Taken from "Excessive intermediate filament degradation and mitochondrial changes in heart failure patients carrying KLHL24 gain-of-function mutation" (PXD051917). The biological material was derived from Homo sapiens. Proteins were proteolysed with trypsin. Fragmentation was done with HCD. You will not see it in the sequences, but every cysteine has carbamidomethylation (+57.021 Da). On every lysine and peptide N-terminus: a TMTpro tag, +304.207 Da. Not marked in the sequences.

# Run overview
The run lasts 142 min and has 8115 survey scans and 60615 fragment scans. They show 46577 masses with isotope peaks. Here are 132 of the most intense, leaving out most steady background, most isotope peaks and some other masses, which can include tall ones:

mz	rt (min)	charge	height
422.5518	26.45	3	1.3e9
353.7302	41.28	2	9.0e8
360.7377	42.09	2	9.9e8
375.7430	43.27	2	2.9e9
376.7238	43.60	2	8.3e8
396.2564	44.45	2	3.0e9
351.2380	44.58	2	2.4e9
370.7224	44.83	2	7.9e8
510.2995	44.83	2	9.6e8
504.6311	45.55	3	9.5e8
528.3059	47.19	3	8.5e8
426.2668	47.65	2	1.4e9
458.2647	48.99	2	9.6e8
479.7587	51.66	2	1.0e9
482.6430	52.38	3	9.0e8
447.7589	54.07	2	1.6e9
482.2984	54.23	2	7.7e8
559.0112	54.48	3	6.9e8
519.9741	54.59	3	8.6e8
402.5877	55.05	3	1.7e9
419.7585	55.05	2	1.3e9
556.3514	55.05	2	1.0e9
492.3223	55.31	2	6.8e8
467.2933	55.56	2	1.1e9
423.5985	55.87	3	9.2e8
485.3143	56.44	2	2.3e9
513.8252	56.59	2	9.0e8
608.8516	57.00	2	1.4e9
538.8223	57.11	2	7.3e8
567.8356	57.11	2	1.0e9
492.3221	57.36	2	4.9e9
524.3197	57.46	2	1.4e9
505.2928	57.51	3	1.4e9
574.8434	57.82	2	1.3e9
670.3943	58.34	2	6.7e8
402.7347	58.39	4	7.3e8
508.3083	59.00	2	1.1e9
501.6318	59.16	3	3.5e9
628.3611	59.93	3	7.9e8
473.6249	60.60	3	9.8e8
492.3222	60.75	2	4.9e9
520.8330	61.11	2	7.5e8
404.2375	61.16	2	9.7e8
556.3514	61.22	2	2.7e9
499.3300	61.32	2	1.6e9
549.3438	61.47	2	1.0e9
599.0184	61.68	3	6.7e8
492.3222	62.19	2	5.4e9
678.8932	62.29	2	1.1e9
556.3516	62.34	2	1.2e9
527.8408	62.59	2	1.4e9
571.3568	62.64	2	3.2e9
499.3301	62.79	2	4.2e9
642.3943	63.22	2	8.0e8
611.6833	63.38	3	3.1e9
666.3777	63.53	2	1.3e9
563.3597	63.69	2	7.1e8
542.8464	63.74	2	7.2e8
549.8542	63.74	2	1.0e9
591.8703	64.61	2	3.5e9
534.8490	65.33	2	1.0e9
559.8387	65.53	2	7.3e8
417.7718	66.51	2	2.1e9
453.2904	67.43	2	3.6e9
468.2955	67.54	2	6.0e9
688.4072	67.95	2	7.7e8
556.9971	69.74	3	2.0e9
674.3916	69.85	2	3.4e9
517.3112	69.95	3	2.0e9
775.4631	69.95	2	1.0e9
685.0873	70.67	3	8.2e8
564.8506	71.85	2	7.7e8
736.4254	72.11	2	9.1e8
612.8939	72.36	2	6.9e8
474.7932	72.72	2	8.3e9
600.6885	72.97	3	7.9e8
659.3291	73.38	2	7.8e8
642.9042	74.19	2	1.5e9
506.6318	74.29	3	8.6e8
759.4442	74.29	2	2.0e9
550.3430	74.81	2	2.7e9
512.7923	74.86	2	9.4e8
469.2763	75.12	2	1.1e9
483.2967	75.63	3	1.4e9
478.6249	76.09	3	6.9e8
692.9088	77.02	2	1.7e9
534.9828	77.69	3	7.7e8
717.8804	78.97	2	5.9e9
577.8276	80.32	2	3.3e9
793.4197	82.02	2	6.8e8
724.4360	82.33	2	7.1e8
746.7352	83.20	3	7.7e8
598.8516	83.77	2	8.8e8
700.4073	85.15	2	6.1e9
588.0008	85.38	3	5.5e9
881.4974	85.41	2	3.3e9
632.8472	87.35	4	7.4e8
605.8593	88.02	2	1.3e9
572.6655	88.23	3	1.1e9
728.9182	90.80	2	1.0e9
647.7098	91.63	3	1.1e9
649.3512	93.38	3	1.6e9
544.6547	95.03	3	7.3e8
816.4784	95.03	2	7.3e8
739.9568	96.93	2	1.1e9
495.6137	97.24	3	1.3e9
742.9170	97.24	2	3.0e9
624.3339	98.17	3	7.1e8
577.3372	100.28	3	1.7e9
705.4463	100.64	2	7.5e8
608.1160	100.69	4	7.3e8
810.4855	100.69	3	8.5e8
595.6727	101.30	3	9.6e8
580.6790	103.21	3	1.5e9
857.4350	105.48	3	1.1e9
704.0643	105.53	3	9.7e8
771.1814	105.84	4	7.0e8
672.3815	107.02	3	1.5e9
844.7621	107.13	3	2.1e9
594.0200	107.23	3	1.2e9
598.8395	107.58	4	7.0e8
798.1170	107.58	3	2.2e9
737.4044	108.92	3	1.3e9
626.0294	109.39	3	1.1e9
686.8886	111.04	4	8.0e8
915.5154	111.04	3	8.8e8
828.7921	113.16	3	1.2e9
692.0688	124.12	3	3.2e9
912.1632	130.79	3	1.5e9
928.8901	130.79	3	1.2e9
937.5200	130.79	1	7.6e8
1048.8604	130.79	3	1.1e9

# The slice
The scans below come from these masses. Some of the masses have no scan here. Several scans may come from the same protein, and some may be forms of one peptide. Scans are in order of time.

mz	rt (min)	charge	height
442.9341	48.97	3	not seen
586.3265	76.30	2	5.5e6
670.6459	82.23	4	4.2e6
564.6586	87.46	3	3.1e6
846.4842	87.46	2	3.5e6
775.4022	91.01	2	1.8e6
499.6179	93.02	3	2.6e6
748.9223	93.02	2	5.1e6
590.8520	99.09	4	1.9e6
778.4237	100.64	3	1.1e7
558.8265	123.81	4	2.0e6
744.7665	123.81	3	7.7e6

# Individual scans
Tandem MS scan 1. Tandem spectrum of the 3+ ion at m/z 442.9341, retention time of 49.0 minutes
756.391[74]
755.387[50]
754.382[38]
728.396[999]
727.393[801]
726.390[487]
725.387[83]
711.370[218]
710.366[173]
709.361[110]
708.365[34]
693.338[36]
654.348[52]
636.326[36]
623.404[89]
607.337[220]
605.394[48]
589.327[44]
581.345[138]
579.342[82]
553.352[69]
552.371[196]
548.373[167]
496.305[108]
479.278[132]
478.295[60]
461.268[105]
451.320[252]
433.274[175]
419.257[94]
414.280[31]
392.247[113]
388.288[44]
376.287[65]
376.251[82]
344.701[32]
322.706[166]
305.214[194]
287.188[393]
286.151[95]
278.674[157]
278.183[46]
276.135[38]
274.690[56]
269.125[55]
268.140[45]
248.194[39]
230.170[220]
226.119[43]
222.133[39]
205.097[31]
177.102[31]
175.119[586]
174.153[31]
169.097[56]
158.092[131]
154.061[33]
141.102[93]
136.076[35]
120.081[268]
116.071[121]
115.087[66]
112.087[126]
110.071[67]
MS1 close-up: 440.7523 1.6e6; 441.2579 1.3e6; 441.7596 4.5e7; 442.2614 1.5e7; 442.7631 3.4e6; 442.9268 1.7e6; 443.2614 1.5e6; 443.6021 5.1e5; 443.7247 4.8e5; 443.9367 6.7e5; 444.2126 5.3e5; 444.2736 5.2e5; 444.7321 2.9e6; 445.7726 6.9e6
Fragment assignments: 451.320 = y1 | 552.371 = y2 | 623.404 = y3 | 392.247 = b1 | 479.278 = b2 | 607.337 = b3 | 605.394 = y3-H2O | 461.268 = b2-H2O | 589.327 = b3-H2O | 579.342 = a3 | 305.214 = intact tag
Plausible peptides:
1. SSQPATK	0.90

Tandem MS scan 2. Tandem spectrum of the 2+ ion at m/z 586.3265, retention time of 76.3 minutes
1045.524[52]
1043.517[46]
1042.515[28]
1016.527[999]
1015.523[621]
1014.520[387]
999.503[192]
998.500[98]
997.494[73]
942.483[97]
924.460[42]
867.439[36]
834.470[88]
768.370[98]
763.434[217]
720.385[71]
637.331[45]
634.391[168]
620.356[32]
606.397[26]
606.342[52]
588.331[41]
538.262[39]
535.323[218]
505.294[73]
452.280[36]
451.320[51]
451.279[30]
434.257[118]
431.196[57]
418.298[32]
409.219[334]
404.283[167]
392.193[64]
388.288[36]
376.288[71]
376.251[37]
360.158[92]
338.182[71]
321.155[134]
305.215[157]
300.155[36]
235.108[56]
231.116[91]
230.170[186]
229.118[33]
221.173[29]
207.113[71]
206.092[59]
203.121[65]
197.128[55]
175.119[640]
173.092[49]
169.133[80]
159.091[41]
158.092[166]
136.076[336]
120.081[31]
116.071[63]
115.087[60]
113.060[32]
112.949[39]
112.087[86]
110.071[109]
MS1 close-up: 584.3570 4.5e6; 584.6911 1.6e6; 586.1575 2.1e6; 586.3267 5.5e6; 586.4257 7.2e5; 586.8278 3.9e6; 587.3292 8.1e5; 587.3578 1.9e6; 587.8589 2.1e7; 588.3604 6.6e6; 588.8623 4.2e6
Fragment assignments: 175.119 = y1 | 338.182 = y2 | 409.219 = y3 | 538.262 = y4 | 637.331 = y5 | 768.370 = y6 | 404.283 = b1 | 535.323 = b2 | 634.391 = b3 | 763.434 = b4 | 834.470 = b5 | 158.092 = y1-NH3 | 321.155 = y2-NH3 | 392.193 = y3-NH3 | 376.288 = a1 | 606.397 = a3 | 300.155 = int(VEA) | 360.158 = int(MVE) | 431.196 = int(MVEA) | 112.087 = Imm-R-NH3 | 136.076 = Imm-Y | 305.215 = intact tag
Plausible peptides:
1. VMVEAYR	0.99

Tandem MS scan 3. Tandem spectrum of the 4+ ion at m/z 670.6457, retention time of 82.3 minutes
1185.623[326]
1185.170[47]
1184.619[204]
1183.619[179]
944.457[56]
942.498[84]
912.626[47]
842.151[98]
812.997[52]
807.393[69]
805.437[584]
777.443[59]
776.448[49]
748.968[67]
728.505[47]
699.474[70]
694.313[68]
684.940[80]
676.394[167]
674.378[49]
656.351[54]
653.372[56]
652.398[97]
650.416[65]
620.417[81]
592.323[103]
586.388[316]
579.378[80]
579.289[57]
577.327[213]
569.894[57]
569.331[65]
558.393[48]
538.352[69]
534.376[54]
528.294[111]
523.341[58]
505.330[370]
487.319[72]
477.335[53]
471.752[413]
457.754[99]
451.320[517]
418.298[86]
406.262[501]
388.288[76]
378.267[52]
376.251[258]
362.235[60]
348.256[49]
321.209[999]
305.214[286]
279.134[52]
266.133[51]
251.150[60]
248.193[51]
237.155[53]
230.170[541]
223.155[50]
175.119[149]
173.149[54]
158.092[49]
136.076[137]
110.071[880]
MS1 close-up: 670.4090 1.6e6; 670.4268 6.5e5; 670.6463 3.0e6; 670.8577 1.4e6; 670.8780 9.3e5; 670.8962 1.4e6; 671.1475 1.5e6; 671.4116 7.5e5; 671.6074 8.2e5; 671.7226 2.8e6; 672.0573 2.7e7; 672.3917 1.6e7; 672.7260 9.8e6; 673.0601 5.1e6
Fragment assignments: 451.320 = y1 | 534.376 = y4^2 | 569.894 = y5^2 | 620.417 = y6^2 | 684.940 = y7^2 | 748.968 = y8^2 | 812.997 = y9^2 | 577.327 = b3 | 676.394 = b4 | 805.437 = b5 | 942.498 = b6 | 471.752 = b6^2 | 528.294 = b7^2 | 592.323 = b8^2 | 656.351 = b9^2 | 777.443 = a5 | 110.071 = Imm-H | 305.214 = intact tag
Plausible peptides:
1. SGQVEHLQQETAALKK	0.99

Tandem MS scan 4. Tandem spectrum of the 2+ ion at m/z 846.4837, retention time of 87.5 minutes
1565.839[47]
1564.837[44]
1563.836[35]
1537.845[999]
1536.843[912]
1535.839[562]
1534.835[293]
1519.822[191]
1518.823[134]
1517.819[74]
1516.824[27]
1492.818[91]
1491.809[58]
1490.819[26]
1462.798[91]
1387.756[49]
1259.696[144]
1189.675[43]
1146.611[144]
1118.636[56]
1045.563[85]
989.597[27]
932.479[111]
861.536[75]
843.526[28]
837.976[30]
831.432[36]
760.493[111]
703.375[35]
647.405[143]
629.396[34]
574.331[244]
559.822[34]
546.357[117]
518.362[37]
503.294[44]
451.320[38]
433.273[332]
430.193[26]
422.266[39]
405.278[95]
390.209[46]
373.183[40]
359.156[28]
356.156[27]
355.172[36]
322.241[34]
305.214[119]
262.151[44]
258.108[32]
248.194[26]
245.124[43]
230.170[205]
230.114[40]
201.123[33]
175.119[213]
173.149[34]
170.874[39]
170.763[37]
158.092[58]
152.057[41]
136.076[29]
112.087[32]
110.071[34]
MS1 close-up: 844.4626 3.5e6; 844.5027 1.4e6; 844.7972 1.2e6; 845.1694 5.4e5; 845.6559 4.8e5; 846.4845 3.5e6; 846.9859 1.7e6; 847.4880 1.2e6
Fragment assignments: 175.119 = y1 | 262.151 = y2 | 390.209 = y3 | 503.294 = y4 | 574.331 = y5 | 703.375 = y6 | 831.432 = y7 | 932.479 = y8 | 1045.563 = y9 | 1146.611 = y10 | 1259.696 = y11 | 433.273 = b1 | 546.357 = b2 | 647.405 = b3 | 760.493 = b4 | 861.536 = b5 | 989.597 = b6 | 1118.636 = b7 | 1189.675 = b8 | 158.092 = y1-NH3 | 245.124 = y2-NH3 | 373.183 = y3-NH3 | 629.396 = b3-H2O | 843.526 = b5-H2O | 405.278 = a1 | 518.362 = a2 | 837.976 = p-NH3^2 | 359.156 = int(TQE) | 430.193 = int(TQEA) | 112.087 = Imm-R-NH3 | 305.214 = intact tag
Plausible peptides:
1. QLTLTQEALQSR	0.99

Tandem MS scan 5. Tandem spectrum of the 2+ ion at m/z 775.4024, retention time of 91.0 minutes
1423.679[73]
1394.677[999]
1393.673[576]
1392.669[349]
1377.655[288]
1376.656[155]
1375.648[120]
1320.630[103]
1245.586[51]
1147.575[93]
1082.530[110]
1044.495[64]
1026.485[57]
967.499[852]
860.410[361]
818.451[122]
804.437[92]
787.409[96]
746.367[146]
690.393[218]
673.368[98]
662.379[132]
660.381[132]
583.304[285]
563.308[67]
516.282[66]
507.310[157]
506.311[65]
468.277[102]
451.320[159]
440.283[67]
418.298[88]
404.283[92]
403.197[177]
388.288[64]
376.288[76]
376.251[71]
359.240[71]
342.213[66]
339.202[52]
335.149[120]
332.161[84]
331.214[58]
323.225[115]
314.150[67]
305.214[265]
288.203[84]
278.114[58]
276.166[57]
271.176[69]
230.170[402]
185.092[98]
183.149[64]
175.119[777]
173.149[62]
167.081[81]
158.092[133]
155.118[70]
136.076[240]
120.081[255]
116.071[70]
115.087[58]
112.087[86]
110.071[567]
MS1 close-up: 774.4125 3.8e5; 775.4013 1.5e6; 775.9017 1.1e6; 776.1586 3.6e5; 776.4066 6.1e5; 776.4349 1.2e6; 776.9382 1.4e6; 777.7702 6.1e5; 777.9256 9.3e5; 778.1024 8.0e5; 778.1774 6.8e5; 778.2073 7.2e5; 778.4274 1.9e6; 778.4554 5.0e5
Fragment assignments: 175.119 = y1 | 288.203 = y2 | 359.240 = y3 | 506.311 = y4 | 690.393 = y6 | 804.437 = y7 | 967.499 = y8 | 1082.530 = y9 | 468.277 = b1 | 583.304 = b2 | 746.367 = b3 | 860.410 = b4 | 1044.495 = b6 | 158.092 = y1-NH3 | 271.176 = y2-NH3 | 342.213 = y3-NH3 | 673.368 = y6-NH3 | 787.409 = y7-NH3 | 1026.485 = b6-H2O | 440.283 = a1 | 314.150 = int(PSF-H2O) | 332.161 = int(PSF) | 403.197 = int(PSFA) | 516.282 = int(PSFAI) | 112.087 = Imm-R-NH3 | 120.081 = Imm-F | 136.076 = Imm-Y | 305.214 = intact tag
Plausible peptides:
1. YDYNPSFAIR	0.99

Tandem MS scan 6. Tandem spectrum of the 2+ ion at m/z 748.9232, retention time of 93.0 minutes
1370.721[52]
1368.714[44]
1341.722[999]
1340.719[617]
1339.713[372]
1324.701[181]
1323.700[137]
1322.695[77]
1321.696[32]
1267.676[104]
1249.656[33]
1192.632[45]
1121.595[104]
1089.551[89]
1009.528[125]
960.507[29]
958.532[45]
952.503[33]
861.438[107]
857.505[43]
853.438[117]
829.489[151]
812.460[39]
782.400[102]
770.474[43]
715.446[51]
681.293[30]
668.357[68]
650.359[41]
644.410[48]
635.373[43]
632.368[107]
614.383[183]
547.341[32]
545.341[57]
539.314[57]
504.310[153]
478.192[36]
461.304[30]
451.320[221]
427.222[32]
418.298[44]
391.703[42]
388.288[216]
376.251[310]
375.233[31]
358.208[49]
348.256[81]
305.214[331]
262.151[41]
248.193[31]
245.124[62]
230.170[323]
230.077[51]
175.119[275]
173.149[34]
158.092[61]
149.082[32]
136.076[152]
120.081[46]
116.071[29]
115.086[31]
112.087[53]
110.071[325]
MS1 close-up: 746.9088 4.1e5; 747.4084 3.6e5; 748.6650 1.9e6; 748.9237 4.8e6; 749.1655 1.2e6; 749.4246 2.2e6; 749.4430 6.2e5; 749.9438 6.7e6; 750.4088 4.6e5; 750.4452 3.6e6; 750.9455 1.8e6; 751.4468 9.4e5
Fragment assignments: 175.119 = y1 | 262.151 = y2 | 375.233 = y3 | 545.341 = y5 | 644.410 = y6 | 715.446 = y7 | 829.489 = y8 | 958.532 = y9 | 1121.595 = y10 | 376.251 = b1 | 539.314 = b2 | 668.357 = b3 | 782.400 = b4 | 853.438 = b5 | 952.503 = b6 | 1009.528 = b7 | 158.092 = y1-NH3 | 245.124 = y2-NH3 | 358.208 = y3-NH3 | 812.460 = y8-NH3 | 348.256 = a1 | 478.192 = int(YENA) | 112.087 = Imm-R-NH3 | 136.076 = Imm-Y | 305.214 = intact tag
Plausible peptides:
1. AYENAVGILSR	0.99

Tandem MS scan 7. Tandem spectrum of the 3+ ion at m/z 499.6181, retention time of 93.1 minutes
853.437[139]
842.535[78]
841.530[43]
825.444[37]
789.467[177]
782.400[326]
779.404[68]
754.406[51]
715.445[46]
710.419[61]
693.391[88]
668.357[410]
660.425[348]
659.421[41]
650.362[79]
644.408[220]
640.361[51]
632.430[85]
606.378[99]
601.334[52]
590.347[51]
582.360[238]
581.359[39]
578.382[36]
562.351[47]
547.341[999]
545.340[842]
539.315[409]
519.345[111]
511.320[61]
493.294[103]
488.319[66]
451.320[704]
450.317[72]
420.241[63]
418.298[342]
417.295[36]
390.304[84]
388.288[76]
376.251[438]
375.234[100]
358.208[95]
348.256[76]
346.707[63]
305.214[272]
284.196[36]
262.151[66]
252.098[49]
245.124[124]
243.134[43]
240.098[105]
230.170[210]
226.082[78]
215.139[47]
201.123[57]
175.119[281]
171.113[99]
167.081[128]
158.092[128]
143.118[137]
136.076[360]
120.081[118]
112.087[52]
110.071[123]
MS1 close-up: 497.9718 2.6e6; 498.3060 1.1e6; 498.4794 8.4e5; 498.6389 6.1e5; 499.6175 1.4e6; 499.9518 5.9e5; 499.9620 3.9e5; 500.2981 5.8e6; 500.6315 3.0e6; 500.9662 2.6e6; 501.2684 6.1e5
Same neutral mass as scan 6, at another charge and at about the same time. Shared peaks include that scan's b4, b5, y1, y2, y3, y5, y6 and y7.
Fragment assignments: 175.119 = y1 | 262.151 = y2 | 375.234 = y3 | 488.319 = y4 | 545.340 = y5 | 644.408 = y6 | 715.445 = y7 | 376.251 = b1 | 539.315 = b2 | 668.357 = b3 | 782.400 = b4 | 853.437 = b5 | 158.092 = y1-NH3 | 245.124 = y2-NH3 | 358.208 = y3-NH3 | 348.256 = a1 | 511.320 = a2 | 640.361 = a3 | 754.406 = a4 | 825.444 = a5 | 143.118 = int(AV-CO) | 171.113 = int(AV) | 201.123 = int(LS) | 284.196 = int(GIL) | 112.087 = Imm-R-NH3 | 136.076 = Imm-Y | 305.214 = intact tag
Plausible peptides:
1. AYENAVGILSR	0.99

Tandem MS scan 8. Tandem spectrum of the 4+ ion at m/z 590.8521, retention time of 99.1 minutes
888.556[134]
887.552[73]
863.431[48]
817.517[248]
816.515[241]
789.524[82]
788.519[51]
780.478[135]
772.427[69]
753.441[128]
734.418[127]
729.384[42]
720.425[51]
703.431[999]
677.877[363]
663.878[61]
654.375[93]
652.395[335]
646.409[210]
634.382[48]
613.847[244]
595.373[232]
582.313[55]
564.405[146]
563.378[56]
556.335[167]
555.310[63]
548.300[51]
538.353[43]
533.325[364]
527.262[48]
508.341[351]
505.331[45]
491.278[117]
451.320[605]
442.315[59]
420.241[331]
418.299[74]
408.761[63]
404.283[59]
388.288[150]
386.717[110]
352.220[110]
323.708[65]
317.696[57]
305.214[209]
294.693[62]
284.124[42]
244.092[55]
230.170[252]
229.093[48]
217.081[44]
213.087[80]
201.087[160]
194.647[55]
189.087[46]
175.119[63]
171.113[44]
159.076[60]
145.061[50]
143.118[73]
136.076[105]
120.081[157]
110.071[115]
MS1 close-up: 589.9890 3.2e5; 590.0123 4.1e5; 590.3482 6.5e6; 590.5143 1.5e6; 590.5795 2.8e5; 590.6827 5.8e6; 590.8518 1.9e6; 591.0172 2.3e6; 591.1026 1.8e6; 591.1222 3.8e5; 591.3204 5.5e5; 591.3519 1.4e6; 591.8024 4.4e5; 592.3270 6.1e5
Fragment assignments: 451.320 = y1 | 564.405 = y2 | 780.478 = y4 | 420.241 = b1 | 491.278 = b2 | 556.335 = b5^2 | 613.847 = b6^2 | 677.877 = b7^2 | 734.418 = b8^2 | 305.214 = intact tag
Plausible peptides:
1. DATSKDQLISELK	0.99
Probable co-eluting peptide: DIIGLAETGSGK (3+), giving 508.341 = y2 | 533.325 = b2 | 595.373 = y3 | 646.409 = b3 | 652.395 = y4 | 703.431 = b4 | 753.441 = y5 | 816.515 = b5 | 887.552 = b6

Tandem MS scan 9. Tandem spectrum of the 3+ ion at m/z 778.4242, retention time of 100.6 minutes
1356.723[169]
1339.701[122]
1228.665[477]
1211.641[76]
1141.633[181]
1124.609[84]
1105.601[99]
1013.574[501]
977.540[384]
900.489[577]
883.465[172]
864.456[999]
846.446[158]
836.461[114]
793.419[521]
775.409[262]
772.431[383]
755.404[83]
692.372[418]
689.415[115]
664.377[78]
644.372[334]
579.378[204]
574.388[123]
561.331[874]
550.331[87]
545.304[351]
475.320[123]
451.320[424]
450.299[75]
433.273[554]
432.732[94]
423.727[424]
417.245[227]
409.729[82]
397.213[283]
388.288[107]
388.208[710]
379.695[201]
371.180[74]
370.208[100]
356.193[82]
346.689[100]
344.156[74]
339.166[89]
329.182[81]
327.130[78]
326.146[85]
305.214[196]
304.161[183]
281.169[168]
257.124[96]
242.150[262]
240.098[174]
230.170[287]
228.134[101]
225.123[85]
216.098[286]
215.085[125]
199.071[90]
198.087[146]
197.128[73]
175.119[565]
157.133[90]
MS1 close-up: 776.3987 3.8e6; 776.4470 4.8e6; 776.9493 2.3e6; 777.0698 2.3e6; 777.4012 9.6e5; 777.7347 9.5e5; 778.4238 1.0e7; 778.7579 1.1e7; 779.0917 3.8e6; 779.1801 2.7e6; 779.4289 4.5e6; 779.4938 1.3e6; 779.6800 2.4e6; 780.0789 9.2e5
Fragment assignments: 175.119 = y1 | 304.161 = y2 | 417.245 = y3 | 545.304 = y4 | 644.372 = y5 | 772.431 = y6 | 900.489 = y7 | 1013.574 = y8 | 1141.633 = y9 | 1228.665 = y10 | 1356.723 = y11 | 433.273 = b1 | 561.331 = b2 | 692.372 = b3 | 793.419 = b4 | 864.456 = b5 | 977.540 = b6 | 1105.601 = b7 | 755.404 = y6-NH3 | 883.465 = y7-NH3 | 1124.609 = y9-NH3 | 1211.641 = y10-NH3 | 1339.701 = y11-NH3 | 775.409 = b4-H2O | 846.446 = b5-H2O | 664.377 = a3 | 836.461 = a5 | 198.087 = int(QS-H2O) | 216.098 = int(QS) | 228.134 = int(QV) | 242.150 = int(LQ) | 257.124 = int(QQ) | 326.146 = int(QSQ-H2O) | 329.182 = int(LQS) | 344.156 = int(QSQ) | 356.193 = int(QQV) | 370.208 = int(QLQ) | 305.214 = intact tag
Plausible peptides:
1. QQMTALQSQLQQVQLER	0.99

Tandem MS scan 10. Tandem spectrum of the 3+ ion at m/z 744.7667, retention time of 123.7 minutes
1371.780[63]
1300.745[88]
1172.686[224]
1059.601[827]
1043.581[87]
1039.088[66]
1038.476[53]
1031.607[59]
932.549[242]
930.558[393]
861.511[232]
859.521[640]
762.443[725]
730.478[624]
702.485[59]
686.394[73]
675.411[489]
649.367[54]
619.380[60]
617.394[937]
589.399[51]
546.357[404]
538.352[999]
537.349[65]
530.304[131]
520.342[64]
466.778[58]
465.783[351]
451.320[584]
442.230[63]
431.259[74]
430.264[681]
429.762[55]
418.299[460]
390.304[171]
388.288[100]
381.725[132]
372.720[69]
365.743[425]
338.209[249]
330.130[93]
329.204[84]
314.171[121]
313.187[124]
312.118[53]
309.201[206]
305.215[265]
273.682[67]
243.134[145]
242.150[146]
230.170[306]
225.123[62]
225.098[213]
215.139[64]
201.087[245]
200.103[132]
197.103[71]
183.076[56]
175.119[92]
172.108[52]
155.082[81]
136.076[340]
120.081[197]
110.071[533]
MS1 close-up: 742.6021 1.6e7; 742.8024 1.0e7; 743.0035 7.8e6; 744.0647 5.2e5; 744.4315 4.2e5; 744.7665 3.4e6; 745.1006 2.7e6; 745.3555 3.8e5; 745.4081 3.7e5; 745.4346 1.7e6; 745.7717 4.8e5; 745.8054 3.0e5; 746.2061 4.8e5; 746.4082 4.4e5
Fragment assignments: 451.320 = y1 | 538.352 = y2 | 675.411 = y3 | 338.209 = y3^2 | 762.443 = y4 | 381.725 = y4^2 | 861.511 = y5 | 431.259 = y5^2 | 932.549 = y6 | 466.778 = y6^2 | 418.299 = b1 | 546.357 = b2 | 617.394 = b3 | 730.478 = b4 | 859.521 = b5 | 930.558 = b6 | 1059.601 = b7 | 1172.686 = b8 | 1300.745 = b9 | 1371.780 = b10 | 520.342 = y2-H2O | 329.204 = y3-H2O^2 | 372.720 = y4-H2O^2 | 1043.581 = y7-NH3 | 390.304 = a1 | 589.399 = a3 | 702.485 = a4 | 1031.607 = a7 | 172.108 = int(QA-CO) | 183.076 = int(EA-H2O) | 197.103 = int(SH-CO) | 200.103 = int(QA) | 201.087 = int(EA) | 215.139 = int(LE-CO) | 225.098 = int(SH) | 225.123 = int(LE-H2O) | 242.150 = int(LQ) | 243.134 = int(LE) | 312.118 = int(EAE-H2O) | 313.187 = int(QAL) | 314.171 = int(ALE) | 330.130 = int(EAE) | 442.230 = int(QALE) | 110.071 = Imm-H | 305.215 = intact tag
Plausible peptides:
1. IQALEAELQAVSHSK	0.99

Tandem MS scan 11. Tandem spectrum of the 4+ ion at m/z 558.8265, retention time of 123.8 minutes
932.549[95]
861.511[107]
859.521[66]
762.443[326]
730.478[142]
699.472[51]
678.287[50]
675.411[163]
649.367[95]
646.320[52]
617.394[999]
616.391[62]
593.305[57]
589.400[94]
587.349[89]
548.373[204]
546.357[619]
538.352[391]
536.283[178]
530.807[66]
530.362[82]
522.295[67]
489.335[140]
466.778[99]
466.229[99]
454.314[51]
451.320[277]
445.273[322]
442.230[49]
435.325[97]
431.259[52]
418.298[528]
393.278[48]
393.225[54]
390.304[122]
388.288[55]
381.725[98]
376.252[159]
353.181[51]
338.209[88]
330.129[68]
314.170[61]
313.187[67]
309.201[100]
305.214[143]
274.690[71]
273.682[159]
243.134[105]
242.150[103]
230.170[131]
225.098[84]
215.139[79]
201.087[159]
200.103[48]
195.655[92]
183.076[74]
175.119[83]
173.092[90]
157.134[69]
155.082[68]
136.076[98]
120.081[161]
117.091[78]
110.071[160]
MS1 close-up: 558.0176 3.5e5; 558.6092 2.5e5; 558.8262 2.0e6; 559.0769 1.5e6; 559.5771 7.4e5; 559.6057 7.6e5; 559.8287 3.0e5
The same neutral mass as scan 10, in a different charge state and at about the same time. Shared peaks include scan 10's y3, y3^2, y4, y4^2, y5, y5^2, y6 and y6^2.
Fragment assignments: 451.320 = y1 | 538.352 = y2 | 675.411 = y3 | 338.209 = y3^2 | 762.443 = y4 | 381.725 = y4^2 | 861.511 = y5 | 431.259 = y5^2 | 932.549 = y6 | 466.778 = y6^2 | 530.807 = y7^2 | 587.349 = y8^2 | 418.298 = b1 | 546.357 = b2 | 617.394 = b3 | 730.478 = b4 | 859.521 = b5 | 522.295 = y7-NH3^2 | 390.304 = a1 | 589.400 = a3 | 173.092 = int(EA-CO) | 183.076 = int(EA-H2O) | 200.103 = int(QA) | 201.087 = int(EA) | 215.139 = int(LE-CO) | 225.098 = int(SH) | 242.150 = int(LQ) | 243.134 = int(LE) | 313.187 = int(QAL) | 314.170 = int(ALE) | 330.129 = int(EAE) | 442.230 = int(QALE) | 110.071 = Imm-H | 305.214 = intact tag
Plausible peptides:
1. IQALEAELQAVSHSK	0.99

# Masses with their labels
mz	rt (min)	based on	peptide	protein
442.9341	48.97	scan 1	SSQPATK	GOLGA3
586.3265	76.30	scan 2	VMVEAYR	GOLGA3
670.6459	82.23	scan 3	SGQVEHLQQETAALKK	GOLGA3
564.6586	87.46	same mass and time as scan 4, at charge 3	QLTLTQEALQSR	GOLGA3
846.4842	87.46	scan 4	QLTLTQEALQSR	GOLGA3
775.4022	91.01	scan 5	YDYNPSFAIR	NT5DC2
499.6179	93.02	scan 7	AYENAVGILSR	GOLGA3
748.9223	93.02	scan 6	AYENAVGILSR	GOLGA3
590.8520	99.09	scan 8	DATSKDQLISELK	GOLGA3
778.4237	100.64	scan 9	QQMTALQSQLQQVQLER	GOLGA3
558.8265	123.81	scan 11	IQALEAELQAVSHSK	GOLGA3
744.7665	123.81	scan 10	IQALEAELQAVSHSK	GOLGA3

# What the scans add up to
- Scans 1, 2, 3, 4, 6, 7, 8, 9, 10 and 11: 8 peptides of Golgin subfamily A member 3 (GOLGA3, Q08378). These scans cover residues 174-180, 538-554, 725-736, 821-836, 850-856, 858-870, 998-1008 and 1044-1058 of its 1498 residues.